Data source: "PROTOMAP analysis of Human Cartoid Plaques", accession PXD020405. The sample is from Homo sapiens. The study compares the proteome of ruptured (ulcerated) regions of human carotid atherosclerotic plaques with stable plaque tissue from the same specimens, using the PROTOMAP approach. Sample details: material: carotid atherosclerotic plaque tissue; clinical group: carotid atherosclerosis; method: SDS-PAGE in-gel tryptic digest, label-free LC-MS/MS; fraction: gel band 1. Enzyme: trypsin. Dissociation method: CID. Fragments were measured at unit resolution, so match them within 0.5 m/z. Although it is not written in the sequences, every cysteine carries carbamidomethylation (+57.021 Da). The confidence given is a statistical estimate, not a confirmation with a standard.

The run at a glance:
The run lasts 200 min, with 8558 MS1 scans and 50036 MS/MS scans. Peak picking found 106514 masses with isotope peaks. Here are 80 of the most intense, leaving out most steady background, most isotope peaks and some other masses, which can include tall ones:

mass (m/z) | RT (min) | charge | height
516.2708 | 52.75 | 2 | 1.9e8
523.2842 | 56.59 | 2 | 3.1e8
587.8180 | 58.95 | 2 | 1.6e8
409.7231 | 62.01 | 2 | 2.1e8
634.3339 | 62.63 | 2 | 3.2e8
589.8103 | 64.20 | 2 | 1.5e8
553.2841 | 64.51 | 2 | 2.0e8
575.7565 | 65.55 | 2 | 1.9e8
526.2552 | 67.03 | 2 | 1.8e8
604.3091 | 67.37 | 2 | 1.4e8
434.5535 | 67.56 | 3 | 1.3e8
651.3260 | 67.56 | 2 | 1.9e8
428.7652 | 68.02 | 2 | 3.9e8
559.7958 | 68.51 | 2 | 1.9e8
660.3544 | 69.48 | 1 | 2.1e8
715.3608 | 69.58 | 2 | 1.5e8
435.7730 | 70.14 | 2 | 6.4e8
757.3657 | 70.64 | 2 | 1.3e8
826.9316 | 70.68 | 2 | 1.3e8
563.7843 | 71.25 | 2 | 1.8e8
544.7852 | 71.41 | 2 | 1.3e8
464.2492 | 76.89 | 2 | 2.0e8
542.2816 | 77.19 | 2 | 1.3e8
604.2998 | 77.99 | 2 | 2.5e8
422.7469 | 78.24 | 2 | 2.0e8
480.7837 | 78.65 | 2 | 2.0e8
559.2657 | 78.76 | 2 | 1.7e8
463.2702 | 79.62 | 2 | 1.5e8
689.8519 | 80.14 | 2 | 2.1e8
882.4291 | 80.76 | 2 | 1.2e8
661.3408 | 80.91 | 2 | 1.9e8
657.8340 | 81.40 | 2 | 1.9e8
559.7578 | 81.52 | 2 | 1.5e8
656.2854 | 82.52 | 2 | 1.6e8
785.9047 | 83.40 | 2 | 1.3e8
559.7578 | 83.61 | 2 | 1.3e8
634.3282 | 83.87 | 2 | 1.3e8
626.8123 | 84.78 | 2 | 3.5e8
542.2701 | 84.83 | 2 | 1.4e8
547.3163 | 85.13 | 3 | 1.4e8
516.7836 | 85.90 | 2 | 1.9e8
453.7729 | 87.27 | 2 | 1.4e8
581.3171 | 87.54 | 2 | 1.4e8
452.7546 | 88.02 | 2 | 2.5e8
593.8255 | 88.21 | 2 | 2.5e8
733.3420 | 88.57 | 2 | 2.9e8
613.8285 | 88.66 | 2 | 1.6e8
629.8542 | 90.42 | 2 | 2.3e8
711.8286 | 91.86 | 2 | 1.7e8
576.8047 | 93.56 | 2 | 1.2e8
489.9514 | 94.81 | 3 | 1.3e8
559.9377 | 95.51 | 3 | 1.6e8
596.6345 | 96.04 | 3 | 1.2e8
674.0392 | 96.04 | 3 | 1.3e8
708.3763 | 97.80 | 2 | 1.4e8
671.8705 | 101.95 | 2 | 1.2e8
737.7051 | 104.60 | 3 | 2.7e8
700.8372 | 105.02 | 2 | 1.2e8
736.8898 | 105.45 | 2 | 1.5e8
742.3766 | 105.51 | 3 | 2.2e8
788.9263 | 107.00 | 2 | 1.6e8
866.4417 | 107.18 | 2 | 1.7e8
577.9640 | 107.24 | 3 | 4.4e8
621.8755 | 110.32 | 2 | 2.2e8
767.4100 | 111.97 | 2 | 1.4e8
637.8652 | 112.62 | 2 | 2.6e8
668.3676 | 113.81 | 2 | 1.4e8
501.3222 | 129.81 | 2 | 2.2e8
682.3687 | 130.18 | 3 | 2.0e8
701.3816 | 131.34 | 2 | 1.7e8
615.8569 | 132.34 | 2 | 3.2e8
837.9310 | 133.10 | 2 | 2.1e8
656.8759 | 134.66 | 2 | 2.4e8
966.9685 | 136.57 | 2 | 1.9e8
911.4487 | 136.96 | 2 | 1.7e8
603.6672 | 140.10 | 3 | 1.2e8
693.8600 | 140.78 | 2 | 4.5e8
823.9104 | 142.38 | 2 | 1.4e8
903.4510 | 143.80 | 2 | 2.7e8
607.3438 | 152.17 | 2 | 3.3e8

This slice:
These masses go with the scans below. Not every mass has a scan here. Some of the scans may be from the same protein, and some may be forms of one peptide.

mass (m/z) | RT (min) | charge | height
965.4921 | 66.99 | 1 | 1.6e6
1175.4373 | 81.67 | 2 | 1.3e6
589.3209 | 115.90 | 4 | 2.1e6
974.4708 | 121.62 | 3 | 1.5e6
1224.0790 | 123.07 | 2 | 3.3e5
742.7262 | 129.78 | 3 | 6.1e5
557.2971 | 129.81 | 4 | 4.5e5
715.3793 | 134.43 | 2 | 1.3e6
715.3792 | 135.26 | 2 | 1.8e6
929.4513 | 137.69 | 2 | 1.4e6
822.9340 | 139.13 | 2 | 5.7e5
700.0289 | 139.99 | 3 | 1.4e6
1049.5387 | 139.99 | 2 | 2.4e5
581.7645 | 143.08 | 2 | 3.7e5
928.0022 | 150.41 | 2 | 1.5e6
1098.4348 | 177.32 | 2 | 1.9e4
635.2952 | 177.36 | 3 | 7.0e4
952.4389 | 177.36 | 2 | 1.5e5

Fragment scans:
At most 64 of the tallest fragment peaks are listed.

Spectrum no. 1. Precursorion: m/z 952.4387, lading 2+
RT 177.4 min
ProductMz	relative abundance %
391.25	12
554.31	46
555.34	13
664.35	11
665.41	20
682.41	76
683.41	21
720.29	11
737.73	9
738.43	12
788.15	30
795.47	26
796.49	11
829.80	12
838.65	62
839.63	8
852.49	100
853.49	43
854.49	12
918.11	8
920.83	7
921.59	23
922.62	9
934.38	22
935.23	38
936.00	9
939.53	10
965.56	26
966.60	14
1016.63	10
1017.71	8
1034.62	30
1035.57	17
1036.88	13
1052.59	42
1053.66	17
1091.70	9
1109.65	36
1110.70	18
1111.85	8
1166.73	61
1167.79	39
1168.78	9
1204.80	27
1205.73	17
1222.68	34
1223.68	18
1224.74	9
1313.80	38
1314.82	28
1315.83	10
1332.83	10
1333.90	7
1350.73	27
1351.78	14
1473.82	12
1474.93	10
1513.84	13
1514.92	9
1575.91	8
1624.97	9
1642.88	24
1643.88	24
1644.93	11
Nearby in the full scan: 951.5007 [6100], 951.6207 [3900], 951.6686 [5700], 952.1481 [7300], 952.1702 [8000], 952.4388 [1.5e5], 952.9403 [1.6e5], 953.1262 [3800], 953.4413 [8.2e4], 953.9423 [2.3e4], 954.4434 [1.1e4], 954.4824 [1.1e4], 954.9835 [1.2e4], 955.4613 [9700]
Peak annotations:
y3: 391.25
y4: 554.31
y5: 682.41
y8: 965.56
y9: 1052.59
y10: 1109.65
y11: 1166.73
y12: 1313.80
y13: 1473.82
y13^2+: 737.73
y14^2+: 788.15
y15^2+: 838.65
b6: 738.43
b9: 939.53
b12: 1222.68
b13: 1350.73
b14: 1513.84
b15: 1642.88
y5-H2O: 664.35
y5-NH3: 665.41
b7 or y6: 795.47
y7 or b8: 852.49
y9-H2O or b10-H2O: 1034.62
y10-H2O or b11-H2O: 1091.70
y4 iso1: 555.34
y5 iso1: 683.41
y8 iso1: 966.60
y9 iso1: 1053.66
y10 iso1: 1110.70
y11 iso1: 1167.79
b12 iso1: 1223.68
y12 iso1: 1314.82
b13 iso1: 1351.78
y13 iso1: 1474.93
b14 iso1: 1514.92
b15 iso1: 1643.88
Best candidate: DITTCFGGSLGIQYEDK - 99%
Protein: Complement component C8 alpha chain (C8A, P07357)

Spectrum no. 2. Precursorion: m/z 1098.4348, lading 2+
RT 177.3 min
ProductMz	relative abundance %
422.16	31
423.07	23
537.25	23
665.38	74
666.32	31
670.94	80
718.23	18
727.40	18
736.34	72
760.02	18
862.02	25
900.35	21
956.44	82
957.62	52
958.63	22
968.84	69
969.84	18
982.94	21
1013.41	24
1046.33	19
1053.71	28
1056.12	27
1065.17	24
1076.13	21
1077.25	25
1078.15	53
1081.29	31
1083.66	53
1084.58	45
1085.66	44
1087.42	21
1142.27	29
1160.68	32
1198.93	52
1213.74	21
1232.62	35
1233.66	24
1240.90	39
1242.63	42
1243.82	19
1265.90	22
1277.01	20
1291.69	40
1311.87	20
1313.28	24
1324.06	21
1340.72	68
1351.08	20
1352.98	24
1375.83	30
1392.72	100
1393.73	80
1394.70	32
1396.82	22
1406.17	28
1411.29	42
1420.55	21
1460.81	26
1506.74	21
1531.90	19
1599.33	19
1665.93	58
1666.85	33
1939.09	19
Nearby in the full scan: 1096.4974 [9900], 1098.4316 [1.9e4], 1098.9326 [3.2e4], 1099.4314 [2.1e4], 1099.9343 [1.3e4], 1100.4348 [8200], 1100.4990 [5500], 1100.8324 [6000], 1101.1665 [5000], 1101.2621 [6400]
Peak annotations:
y3: 422.16
y4: 537.25
y6: 665.38
y7: 736.34
y9: 956.44
y11: 1232.62
y12: 1392.72
y14: 1665.93
y17^2+: 968.84
b12: 1460.81
b13: 1531.90
y6 iso1: 666.32
y9 iso1: 957.62
y11 iso1: 1233.66
y12 iso1: 1393.73
y14 iso1: 1666.85
Best candidate: CVN(+0.98)GVCICFEGYAGADCSR - 85%; another sequence or form - 15%
Protein: Tenascin (TNC, P24821)

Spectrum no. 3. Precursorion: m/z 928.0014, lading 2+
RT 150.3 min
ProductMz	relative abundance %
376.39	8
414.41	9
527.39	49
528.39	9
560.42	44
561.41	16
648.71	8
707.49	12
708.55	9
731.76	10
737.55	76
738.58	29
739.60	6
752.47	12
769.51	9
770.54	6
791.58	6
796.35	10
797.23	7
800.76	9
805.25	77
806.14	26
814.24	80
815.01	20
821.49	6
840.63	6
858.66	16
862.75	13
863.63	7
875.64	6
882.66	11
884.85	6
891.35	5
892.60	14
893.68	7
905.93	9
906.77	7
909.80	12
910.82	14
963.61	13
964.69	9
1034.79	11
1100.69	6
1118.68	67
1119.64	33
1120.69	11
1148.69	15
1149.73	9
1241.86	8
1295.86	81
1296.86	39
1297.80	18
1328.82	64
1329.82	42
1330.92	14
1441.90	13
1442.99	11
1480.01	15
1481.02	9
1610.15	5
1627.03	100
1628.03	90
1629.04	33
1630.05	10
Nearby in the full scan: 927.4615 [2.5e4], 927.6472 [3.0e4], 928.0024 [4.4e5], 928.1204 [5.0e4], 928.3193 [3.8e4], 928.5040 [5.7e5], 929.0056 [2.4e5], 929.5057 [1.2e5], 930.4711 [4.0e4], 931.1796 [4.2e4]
Peak annotations:
y3: 376.39
y5: 560.42
y6: 707.49
y7: 821.49
y8: 892.60
y10: 1118.68
y12: 1328.82
y13: 1441.90
b4: 414.41
b5: 527.39
b7: 737.55
b9: 963.61
b10: 1034.79
b11: 1148.69
b12: 1295.86
b12^2+: 648.71
b14: 1480.01
b15: 1627.03
b15^2+: 814.24
b16^2+: 862.75
y8-NH3: 875.64
y10-H2O: 1100.69
b5 iso1: 528.39
y5 iso1: 561.41
b7 iso1: 738.58
y8 iso1: 893.68
b9 iso1: 964.69
y10 iso1: 1119.64
b11 iso1: 1149.73
b12 iso1: 1296.86
y12 iso1: 1329.82
y13 iso1: 1442.99
b14 iso1: 1481.02
b15 iso1: 1628.03
Best candidate: KGEVLPLPEANFPSFPL - 99%
Protein: Histidine-rich glycoprotein (HRG, P04196)

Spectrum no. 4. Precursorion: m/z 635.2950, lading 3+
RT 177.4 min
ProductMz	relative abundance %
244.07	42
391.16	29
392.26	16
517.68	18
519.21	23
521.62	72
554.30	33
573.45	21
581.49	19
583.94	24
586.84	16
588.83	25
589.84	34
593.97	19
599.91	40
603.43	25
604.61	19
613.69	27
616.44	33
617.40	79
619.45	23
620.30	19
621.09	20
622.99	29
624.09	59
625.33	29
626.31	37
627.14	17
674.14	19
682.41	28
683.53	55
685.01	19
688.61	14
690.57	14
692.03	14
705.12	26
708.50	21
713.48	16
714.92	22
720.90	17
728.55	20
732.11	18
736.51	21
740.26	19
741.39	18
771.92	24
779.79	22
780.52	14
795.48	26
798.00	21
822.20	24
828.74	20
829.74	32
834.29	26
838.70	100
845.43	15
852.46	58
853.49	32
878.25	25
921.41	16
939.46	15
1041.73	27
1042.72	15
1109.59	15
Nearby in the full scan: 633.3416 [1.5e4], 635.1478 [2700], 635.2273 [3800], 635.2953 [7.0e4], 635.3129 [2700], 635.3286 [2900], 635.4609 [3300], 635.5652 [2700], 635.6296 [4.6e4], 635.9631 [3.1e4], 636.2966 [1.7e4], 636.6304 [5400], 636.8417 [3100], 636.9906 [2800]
Same neutral mass as scan 1, in a different charge state and at about the same time. The peaks in common include scan 1's b9, y3, y4, y5 and y15^2+.
Peak annotations:
y3: 391.16
y4: 554.30
y5: 682.41
y6: 795.48
y11^2+: 583.94
y15^2+: 838.70
b9: 939.46
b15^2+: 822.20
y7 or b8: 852.46
y10 or b11: 1109.59
Best candidate: DITTCFGGSLGIQYEDK - 99%
Protein: Complement component C8 alpha chain (C8A, P07357)

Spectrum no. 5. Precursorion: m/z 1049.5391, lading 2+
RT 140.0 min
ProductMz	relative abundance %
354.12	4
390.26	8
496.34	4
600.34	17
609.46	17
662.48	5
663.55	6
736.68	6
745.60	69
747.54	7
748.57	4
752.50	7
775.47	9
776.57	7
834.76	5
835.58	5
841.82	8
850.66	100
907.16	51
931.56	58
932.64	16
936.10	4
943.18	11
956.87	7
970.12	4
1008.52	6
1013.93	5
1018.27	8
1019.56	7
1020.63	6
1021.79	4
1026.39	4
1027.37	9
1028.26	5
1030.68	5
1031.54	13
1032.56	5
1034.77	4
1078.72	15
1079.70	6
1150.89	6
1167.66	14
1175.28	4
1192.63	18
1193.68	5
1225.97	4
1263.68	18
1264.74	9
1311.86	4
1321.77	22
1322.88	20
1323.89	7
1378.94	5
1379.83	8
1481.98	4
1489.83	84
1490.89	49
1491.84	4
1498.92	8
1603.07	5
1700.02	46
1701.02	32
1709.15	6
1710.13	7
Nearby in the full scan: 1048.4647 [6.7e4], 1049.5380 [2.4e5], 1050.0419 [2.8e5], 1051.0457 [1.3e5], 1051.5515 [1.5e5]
Peak annotations:
y3: 390.26
y5: 600.34
y6: 747.54
y8: 931.56
y9: 1078.72
y10: 1192.63
y11: 1263.68
y13: 1489.83
y13^2+: 745.60
y15: 1700.02
y15^2+: 850.66
y16^2+: 907.16
b5: 496.34
b6: 609.46
b10: 1020.63
b11: 1167.66
b12: 1264.74
b14: 1498.92
y6 iso1: 748.57
y8 iso1: 932.64
b10 iso1: 1021.79
y9 iso1: 1079.70
y10 iso1: 1193.68
y13 iso1: 1490.89
y15 iso1: 1701.02
Best candidate: GEVLPLPEANFPSFPLPHH - 99%
Protein: Histidine-rich glycoprotein (HRG, P04196)

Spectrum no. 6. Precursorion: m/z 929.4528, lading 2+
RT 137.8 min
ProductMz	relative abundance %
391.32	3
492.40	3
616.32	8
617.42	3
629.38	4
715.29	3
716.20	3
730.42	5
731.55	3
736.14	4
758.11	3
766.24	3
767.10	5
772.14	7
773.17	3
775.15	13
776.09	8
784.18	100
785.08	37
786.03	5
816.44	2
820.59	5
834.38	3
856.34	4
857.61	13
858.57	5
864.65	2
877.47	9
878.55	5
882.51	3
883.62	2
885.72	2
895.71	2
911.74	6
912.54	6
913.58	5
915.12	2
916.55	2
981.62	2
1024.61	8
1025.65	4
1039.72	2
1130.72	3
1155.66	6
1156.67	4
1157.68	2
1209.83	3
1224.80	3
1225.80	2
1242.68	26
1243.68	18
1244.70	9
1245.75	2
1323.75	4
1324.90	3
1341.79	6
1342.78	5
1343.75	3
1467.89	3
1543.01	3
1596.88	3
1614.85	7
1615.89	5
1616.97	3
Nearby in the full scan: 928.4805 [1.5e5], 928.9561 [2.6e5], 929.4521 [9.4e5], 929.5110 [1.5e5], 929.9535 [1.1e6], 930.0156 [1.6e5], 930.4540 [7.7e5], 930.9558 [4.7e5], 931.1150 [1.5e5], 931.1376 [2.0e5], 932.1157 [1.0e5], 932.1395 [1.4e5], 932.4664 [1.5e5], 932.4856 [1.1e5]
Peak annotations:
y3: 391.32
y4: 492.40
y5: 629.38
y6: 730.42
y7: 877.47
y8: 1024.61
y9: 1155.66
y10: 1242.68
y11: 1341.79
y13^2+: 784.18
y14^2+: 857.61
b6: 616.32
b8: 834.38
b9: 981.62
b13: 1467.89
b14: 1614.85
y11-H2O: 1323.75
y13-H2O^2+: 775.15
b8-H2O: 816.44
b14-H2O: 1596.88
b6 iso1: 617.42
y6 iso1: 731.55
y7 iso1: 878.55
y8 iso1: 1025.65
y9 iso1: 1156.67
y10 iso1: 1243.68
y11-H2O iso1: 1324.90
y11 iso1: 1342.78
b14 iso1: 1615.89
Best candidate: SGFPQVSMFFTHTFPK - 99%
Protein: Histidine-rich glycoprotein (HRG, P04196)

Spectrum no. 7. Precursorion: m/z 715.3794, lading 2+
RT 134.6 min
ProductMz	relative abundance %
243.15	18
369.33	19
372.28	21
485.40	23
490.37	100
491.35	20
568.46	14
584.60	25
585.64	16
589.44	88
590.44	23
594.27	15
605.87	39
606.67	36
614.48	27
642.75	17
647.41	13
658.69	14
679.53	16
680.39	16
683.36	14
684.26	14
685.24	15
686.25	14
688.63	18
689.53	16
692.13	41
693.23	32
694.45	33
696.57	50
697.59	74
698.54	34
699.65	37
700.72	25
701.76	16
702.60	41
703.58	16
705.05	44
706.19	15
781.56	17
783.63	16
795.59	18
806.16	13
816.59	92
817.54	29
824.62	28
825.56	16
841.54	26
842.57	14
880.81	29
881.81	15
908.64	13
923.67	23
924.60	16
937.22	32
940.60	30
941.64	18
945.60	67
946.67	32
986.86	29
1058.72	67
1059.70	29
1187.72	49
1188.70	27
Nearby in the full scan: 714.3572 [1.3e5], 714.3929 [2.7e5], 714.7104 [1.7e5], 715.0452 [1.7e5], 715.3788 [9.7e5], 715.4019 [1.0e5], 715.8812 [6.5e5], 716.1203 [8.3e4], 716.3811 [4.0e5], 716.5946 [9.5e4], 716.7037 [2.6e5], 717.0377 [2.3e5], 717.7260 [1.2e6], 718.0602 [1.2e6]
Peak annotations:
y4: 490.37
y5: 589.44
y6: 702.60
y7: 816.59
y8: 945.60
y9: 1058.72
y10: 1187.72
b2: 243.15
b3: 372.28
b4: 485.40
b5: 614.48
b7: 841.54
b8: 940.60
b8-NH3: 923.67
y4 iso1: 491.35
y5 iso1: 590.44
y6 iso1: 703.58
y7 iso1: 817.54
b7 iso1: 842.57
b8-NH3 iso1: 924.60
b8 iso1: 941.64
y8 iso1: 946.67
y9 iso1: 1059.70
y10 iso1: 1188.70
Best candidate: LEELENLVS(+27.99)SLR - 45%; LEELENLVSS(+27.99)LR - 45%
The peaks do not settle the modification site.
Protein: Tenascin (TNC, P24821)

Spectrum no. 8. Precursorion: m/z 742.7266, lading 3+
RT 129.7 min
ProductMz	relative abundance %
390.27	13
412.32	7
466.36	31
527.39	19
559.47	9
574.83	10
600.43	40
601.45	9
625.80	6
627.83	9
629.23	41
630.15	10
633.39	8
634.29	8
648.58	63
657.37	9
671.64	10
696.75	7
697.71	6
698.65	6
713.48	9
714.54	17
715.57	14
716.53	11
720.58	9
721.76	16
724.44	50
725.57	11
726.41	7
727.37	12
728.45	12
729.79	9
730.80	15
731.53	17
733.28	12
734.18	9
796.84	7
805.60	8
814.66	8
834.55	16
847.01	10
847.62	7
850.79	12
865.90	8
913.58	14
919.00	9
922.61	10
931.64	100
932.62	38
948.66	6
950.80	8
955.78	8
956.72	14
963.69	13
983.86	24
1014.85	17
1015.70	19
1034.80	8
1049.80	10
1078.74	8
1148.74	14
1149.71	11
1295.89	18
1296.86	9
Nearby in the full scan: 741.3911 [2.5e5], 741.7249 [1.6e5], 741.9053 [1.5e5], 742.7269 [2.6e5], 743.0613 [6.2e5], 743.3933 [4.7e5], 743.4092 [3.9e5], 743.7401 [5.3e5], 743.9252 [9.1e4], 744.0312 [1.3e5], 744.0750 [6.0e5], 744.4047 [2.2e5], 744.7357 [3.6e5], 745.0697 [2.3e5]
Relative to scan 5, this peptide measures about 128.09 Da heavier. Shared peaks include that scan's y3, y5, y8, y9 and y15^2+. Moved by the same mass: that scan's b10 to 1148.74 (b11 here), b11 to 1295.89 (b12 here).
Peak annotations:
y3: 390.27
y5: 600.43
y7: 834.55
y8: 931.64
y8^2+: 466.36
y9: 1078.74
y15^2+: 850.79
y17^2+: 956.72
y19^2+: 1049.80
b5: 527.39
b9: 963.69
b10: 1034.80
b11: 1148.74
b11^2+: 574.83
b12: 1295.89
b12^2+: 648.58
b17^2+: 919.00
y8-H2O: 913.58
b14-H2O^2+: 731.53
y5 iso1: 601.45
y8 iso1: 932.62
b11 iso1: 1149.71
b12 iso1: 1296.86
Best candidate: KGEVLPLPEANFPSFPLPHH - 99%
Protein: Histidine-rich glycoprotein (HRG, P04196)

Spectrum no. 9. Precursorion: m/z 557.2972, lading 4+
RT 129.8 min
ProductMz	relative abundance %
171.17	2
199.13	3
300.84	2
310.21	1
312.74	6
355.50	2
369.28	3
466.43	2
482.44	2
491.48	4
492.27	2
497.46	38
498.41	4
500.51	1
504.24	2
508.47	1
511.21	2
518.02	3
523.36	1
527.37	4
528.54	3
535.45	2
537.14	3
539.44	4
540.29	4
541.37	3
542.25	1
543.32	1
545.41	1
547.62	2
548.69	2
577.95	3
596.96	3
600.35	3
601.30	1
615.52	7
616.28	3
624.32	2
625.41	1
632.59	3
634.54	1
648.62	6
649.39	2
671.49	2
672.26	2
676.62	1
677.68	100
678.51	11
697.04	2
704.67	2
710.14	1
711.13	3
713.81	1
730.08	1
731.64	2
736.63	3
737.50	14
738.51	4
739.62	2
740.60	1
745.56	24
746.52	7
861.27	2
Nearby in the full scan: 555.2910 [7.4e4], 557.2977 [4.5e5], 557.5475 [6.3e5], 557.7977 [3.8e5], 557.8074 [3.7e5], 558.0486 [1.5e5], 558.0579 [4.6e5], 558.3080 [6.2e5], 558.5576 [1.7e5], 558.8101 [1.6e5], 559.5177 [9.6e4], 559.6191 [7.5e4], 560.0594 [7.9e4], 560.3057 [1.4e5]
Same neutral mass as scan 8, in a different charge state and at about the same time. Shared peaks include scan 8's b5, b12^2+ and y5.
Peak annotations:
y5: 600.35
y10^2+: 596.96
y13^2+: 745.56
y13^3+: 497.46
b5: 527.37
b6: 624.32
b6^2+: 312.74
b7: 737.50
b7^2+: 369.28
b10^2+: 518.02
b12^2+: 648.62
y5 iso1: 601.30
b6 iso1: 625.41
b7 iso1: 738.51
Best candidate: KGEVLPLPEANFPSFPLPHH - 99%
Protein: Histidine-rich glycoprotein (HRG, P04196)

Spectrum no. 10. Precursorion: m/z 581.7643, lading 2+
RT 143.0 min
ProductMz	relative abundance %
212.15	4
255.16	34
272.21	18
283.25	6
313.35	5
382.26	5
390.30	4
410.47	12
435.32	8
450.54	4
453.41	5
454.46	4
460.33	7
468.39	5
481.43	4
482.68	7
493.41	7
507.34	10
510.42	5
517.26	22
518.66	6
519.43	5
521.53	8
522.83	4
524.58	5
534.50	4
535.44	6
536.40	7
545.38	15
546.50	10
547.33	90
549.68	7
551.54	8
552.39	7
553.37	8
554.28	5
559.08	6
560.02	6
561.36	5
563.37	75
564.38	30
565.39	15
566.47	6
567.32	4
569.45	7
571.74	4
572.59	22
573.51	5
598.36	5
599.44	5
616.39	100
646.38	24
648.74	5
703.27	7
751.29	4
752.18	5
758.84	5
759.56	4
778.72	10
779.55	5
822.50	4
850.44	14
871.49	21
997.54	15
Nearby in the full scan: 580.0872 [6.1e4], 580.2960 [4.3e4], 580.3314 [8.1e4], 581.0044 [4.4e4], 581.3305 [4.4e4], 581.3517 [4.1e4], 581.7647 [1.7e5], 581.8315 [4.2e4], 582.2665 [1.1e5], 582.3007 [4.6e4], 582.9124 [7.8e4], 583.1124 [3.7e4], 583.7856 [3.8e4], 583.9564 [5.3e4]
Against scan 6, the neutral mass is about 695.38 Da lighter. Shared peaks include scan 6's b6. Moved by the same mass: that scan's y9 to 460.33 (y3 here), y10 to 547.33 (y4 here), y11 to 646.38 (y5 here).
Peak annotations:
y2: 313.35
y3: 460.33
y4: 547.33
y5: 646.38
y7: 871.49
b5: 517.26
b6: 616.39
b8: 850.44
b9: 997.54
b6-H2O: 598.36
b6-NH3: 599.44
a8: 822.50
Best candidate: SGFPQVSM(+15.99)FF - 99%
Protein: Histidine-rich glycoprotein (HRG, P04196)

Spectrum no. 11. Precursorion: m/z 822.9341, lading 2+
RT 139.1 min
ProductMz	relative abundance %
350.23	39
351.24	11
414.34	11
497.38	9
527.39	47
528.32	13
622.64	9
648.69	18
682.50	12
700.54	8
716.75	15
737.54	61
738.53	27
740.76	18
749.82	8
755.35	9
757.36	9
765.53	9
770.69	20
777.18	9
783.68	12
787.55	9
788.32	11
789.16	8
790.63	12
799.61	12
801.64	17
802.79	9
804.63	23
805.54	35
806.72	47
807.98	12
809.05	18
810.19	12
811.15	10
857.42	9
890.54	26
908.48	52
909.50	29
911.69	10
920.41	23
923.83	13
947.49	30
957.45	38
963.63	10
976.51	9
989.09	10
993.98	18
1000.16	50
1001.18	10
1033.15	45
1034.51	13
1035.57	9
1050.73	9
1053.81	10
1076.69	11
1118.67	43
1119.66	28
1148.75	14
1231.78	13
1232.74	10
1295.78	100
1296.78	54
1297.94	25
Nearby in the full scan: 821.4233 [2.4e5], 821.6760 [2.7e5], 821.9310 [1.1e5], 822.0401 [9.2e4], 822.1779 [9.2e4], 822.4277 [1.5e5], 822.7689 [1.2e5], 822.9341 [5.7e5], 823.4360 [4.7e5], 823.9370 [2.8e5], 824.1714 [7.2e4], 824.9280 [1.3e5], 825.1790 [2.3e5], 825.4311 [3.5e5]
Compared with scan 3, this peptide measures about 210.13 Da lighter. Shared peaks include scan 3's b4, b5, b7, b9, b10, b11 and b12. Moved by the same mass: scan 3's y5 to 350.23 (y3 here), y6 to 497.38 (y4 here), y8 to 682.50 (y6 here), y10 to 908.48 (y8 here), y12 to 1118.67 (y10 here).
Peak annotations:
y3: 350.23
y4: 497.38
y6: 682.50
y8: 908.48
y10: 1118.67
y11: 1231.78
b4: 414.34
b5: 527.39
b7: 737.54
b9: 963.63
b10: 1034.51
b11: 1148.75
b12: 1295.78
y3 iso1: 351.24
b5 iso1: 528.32
b7 iso1: 738.53
y8 iso1: 909.50
b10 iso1: 1035.57
y10 iso1: 1119.66
y11 iso1: 1232.74
b12 iso1: 1296.78
Best candidate: KGEVLPLPEANFPSF - 99%
Protein: Histidine-rich glycoprotein (HRG, P04196)

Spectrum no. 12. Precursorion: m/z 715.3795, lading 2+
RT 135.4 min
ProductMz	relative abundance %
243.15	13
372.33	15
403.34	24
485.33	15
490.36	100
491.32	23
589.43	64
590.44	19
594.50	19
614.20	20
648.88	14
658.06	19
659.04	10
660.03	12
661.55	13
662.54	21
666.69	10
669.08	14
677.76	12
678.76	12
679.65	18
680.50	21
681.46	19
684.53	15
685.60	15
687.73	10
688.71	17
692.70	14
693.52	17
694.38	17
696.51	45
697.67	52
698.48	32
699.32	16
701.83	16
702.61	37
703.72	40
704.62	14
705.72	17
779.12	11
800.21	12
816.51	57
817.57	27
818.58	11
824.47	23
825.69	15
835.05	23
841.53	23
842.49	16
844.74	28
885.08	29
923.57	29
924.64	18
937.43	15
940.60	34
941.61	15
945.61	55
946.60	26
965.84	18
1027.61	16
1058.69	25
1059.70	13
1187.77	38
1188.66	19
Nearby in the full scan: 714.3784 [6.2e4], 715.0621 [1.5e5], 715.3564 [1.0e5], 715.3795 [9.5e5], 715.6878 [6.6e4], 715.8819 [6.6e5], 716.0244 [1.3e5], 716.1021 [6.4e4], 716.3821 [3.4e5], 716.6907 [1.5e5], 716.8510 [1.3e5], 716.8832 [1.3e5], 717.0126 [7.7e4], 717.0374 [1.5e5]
Peak annotations:
y3: 403.34
y4: 490.36
y5: 589.43
y6: 702.61
y7: 816.51
y8: 945.61
y9: 1058.69
y10: 1187.77
y10^2+: 594.50
b2: 243.15
b3: 372.33
b4: 485.33
b7: 841.53
b8: 940.60
b9: 1027.61
y6-H2O: 684.53
b7-NH3: 824.47
b8-NH3: 923.57
y4 iso1: 491.32
y5 iso1: 590.44
y7 iso1: 817.57
b7 iso1: 842.49
b8-NH3 iso1: 924.64
b8 iso1: 941.61
y8 iso1: 946.60
y9 iso1: 1059.70
y10 iso1: 1188.66
Best candidate: LEELENLVSS(+27.99)LR - 80%; LEELENLVS(+27.99)SLR - 5%; another sequence or form - 15%
The peaks do not settle the modification site.
Protein: Tenascin (TNC, P24821)

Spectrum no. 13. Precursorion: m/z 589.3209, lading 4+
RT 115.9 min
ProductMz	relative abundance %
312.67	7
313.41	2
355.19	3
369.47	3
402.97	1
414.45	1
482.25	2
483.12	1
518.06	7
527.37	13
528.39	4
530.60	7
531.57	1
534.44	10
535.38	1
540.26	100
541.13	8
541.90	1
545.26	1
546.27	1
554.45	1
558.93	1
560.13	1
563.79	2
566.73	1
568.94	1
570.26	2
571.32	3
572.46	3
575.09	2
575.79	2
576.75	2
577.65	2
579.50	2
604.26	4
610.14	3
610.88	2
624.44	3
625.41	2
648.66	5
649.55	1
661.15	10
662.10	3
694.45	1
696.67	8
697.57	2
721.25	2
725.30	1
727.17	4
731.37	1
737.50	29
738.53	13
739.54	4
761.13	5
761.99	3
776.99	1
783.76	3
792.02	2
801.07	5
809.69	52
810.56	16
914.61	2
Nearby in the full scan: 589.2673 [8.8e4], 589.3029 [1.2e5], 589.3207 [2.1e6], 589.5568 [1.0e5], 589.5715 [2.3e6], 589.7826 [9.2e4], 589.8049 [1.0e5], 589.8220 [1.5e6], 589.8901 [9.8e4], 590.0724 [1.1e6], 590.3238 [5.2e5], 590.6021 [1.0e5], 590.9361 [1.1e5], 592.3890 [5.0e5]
Compared with scan 9, this peptide measures about 128.09 Da heavier. Recurring here: scan 9's b5, b6, b7 and b12^2+. Moved by the same mass, divided by the ion's charge: scan 9's y10^2+ to 661.15 (y11^2+ here), y13^2+ to 809.69 (y14^2+ here), y13^3+ to 540.26 (y14^3+ here).
Peak annotations:
y11^2+: 661.15
y12^2+: 696.67
y13^2+: 761.13
y14^2+: 809.69
y14^3+: 540.26
b5: 527.37
b6: 624.44
b7: 737.50
b12^2+: 648.66
b5 iso1: 528.39
b7 iso1: 738.53
Best candidate: KGEVLPLPEANFPSFPLPHHK - 99%
Protein: Histidine-rich glycoprotein (HRG, P04196)

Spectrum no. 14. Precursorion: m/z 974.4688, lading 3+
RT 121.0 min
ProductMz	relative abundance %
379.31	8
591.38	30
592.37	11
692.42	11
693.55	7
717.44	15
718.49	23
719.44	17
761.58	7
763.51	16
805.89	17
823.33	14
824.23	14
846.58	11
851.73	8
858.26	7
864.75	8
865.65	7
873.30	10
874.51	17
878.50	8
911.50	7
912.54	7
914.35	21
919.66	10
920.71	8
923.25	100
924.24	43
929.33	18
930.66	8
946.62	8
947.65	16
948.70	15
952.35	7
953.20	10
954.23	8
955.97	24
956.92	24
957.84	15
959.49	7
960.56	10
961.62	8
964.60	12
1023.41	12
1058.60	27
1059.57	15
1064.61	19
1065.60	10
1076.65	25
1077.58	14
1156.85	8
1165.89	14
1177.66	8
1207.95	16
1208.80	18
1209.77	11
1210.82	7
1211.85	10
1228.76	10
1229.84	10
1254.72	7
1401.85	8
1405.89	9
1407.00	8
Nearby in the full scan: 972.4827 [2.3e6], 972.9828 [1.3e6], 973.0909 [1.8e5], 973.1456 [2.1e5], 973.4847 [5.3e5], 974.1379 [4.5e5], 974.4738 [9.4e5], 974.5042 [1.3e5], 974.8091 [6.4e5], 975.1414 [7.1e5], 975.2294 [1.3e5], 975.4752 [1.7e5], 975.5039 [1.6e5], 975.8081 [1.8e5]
Peak annotations:
y3: 379.31
y5: 591.38
y6: 692.42
y7: 763.51
y8: 878.50
y10: 1064.61
y11: 1177.66
y13: 1405.89
y17^2+: 923.25
b10: 947.65
b11: 1076.65
b17^2+: 873.30
b11-H2O: 1058.60
b14 or y27-H2O^2+: 1401.85
y5 iso1: 592.37
b11-H2O iso1: 1059.57
y10 iso1: 1065.60
b11 iso1: 1077.58
y13 iso1: 1407.00
Best candidate: TISATATTEAEPEVDN(+0.98)LLVSDATPDGFR - 85%; another sequence or form - 15%
Protein: a variant or close relative of Tenascin (TNC, P24821)

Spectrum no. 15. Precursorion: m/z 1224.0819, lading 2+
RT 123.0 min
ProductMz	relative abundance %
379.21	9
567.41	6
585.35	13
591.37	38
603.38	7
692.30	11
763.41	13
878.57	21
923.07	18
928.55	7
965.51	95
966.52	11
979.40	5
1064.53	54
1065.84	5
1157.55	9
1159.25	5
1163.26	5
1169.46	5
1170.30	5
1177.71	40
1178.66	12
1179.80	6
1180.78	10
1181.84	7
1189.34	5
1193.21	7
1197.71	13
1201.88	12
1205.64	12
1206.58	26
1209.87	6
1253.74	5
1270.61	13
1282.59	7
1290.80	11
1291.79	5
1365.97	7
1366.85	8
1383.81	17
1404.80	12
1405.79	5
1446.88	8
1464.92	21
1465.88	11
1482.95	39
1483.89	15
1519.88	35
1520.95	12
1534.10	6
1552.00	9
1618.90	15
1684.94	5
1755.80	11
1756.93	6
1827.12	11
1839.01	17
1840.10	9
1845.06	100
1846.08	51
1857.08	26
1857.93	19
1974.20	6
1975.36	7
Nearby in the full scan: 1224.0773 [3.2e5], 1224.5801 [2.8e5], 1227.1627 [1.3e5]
Compared with scan 14, the neutral mass is about 474.24 Da lighter. Recurring here: scan 14's y3, y5, y6, y7, y8, y10, y11 and y17^2+.
Peak annotations:
y3: 379.21
y5: 591.37
y6: 692.30
y7: 763.41
y8: 878.57
y9: 965.51
y10: 1064.53
y11: 1177.71
y12: 1290.80
y13: 1404.80
y14: 1519.88
y15: 1618.90
y17: 1845.06
y17^2+: 923.07
y18: 1974.20
b6: 603.38
b9: 928.55
b11: 1157.55
b12: 1270.61
b13: 1383.81
b14: 1482.95
b16: 1684.94
b17: 1755.80
b18: 1857.08
y17-H2O: 1827.12
b6-H2O: 585.35
b12-NH3: 1253.74
b13-NH3: 1366.85
b14-H2O: 1464.92
b15-H2O: 1552.00
b18-H2O: 1839.01
y9 iso1: 966.52
y11 iso1: 1178.66
y12 iso1: 1291.79
y13 iso1: 1405.79
b14 iso1: 1483.89
y14 iso1: 1520.95
b17 iso1: 1756.93
b18-H2O iso1: 1840.10
y17 iso1: 1846.08
b18 iso1: 1857.93
y18 iso1: 1975.36
Best candidate: ATTEAEPEVDNLLVSDATPDGFR - 99%
Protein: a variant or close relative of Tenascin (TNC, P24821)

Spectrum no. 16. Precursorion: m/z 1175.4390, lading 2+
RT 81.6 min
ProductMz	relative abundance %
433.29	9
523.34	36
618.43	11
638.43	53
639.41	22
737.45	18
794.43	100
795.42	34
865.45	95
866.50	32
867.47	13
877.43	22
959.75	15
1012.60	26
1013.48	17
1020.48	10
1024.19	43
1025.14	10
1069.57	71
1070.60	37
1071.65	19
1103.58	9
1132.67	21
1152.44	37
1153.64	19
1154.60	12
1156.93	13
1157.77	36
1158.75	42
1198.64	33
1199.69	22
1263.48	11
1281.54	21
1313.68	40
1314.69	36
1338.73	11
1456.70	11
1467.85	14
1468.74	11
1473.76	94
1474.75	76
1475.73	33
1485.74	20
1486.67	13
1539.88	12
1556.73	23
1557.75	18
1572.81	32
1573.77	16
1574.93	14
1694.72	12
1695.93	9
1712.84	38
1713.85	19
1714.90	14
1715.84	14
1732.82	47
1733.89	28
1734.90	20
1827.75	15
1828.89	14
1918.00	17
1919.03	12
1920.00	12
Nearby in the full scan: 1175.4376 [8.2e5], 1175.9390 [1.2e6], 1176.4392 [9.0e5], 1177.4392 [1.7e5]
Peak annotations:
y4: 523.34
y5: 638.43
y6: 737.45
y7: 794.43
y8: 865.45
y9: 1012.60
y10: 1069.57
y11: 1198.64
y12: 1313.68
y13: 1473.76
y14: 1572.81
y15: 1732.82
y17: 1918.00
y17^2+: 959.75
y18^2+: 1024.19
b3: 433.29
b5: 618.43
b7: 877.43
b9: 1152.44
b10: 1281.54
b12: 1485.74
b13: 1556.73
b15: 1712.84
b16: 1827.75
y13-NH3: 1456.70
b8-NH3: 1020.48
b10-H2O: 1263.48
b15-H2O: 1694.72
y5 iso1: 639.41
y7 iso1: 795.42
y8 iso1: 866.50
y9 iso1: 1013.48
y10 iso1: 1070.60
y11 iso1: 1199.69
y12 iso1: 1314.69
y13 iso1: 1474.75
b12 iso1: 1486.67
b13 iso1: 1557.75
y14 iso1: 1573.77
b15 iso1: 1713.85
y15 iso1: 1733.89
b16 iso1: 1828.89
y17 iso1: 1919.03
Best candidate: CE(+14.02)EGQCVCDEGFAGVDCSEK - 65%; CEE(+14.02)GQCVCDEGFAGVDCSEK - 25%
The peaks do not settle the modification site.
Protein: Tenascin (TNC, P24821)

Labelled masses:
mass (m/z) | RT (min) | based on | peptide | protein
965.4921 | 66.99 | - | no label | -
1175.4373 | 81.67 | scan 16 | CE(+14.02)EGQCVCDEGFAGVDCSEK (site uncertain) | TNC
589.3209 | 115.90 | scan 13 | KGEVLPLPEANFPSFPLPHHK | HRG
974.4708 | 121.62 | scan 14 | TISATATTEAEPEVDN(+0.98)LLVSDATPDGFR | a variant or close relative of TNC
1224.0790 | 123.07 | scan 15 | ATTEAEPEVDNLLVSDATPDGFR | a variant or close relative of TNC
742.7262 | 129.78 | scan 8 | KGEVLPLPEANFPSFPLPHH | HRG
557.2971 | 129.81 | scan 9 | KGEVLPLPEANFPSFPLPHH | HRG
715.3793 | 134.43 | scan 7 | LEELENLVS(+27.99)SLR (site uncertain) | TNC
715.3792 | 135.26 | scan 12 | LEELENLVSS(+27.99)LR (site uncertain) | TNC
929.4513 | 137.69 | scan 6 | SGFPQVSMFFTHTFPK | HRG
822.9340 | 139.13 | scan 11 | KGEVLPLPEANFPSF | HRG
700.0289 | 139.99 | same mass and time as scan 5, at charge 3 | GEVLPLPEANFPSFPLPHH | HRG
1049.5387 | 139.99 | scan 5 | GEVLPLPEANFPSFPLPHH | HRG
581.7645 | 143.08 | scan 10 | SGFPQVSM(+15.99)FF | HRG
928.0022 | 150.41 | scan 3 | KGEVLPLPEANFPSFPL | HRG
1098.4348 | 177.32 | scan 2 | CVN(+0.98)GVCICFEGYAGADCSR | TNC
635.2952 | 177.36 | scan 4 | DITTCFGGSLGIQYEDK | C8A
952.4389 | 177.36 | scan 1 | DITTCFGGSLGIQYEDK | C8A

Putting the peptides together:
- Scans 2, 7, 12, 14, 15 and 16: 5 peptides of Tenascin (TNC, P24821) or of its close relatives.
- Scans 3, 5, 6, 8, 9, 10, 11 and 13: 7 peptides of Histidine-rich glycoprotein (HRG, P04196). These scans cover residues 466-486 and 510-525 of its 525 residues.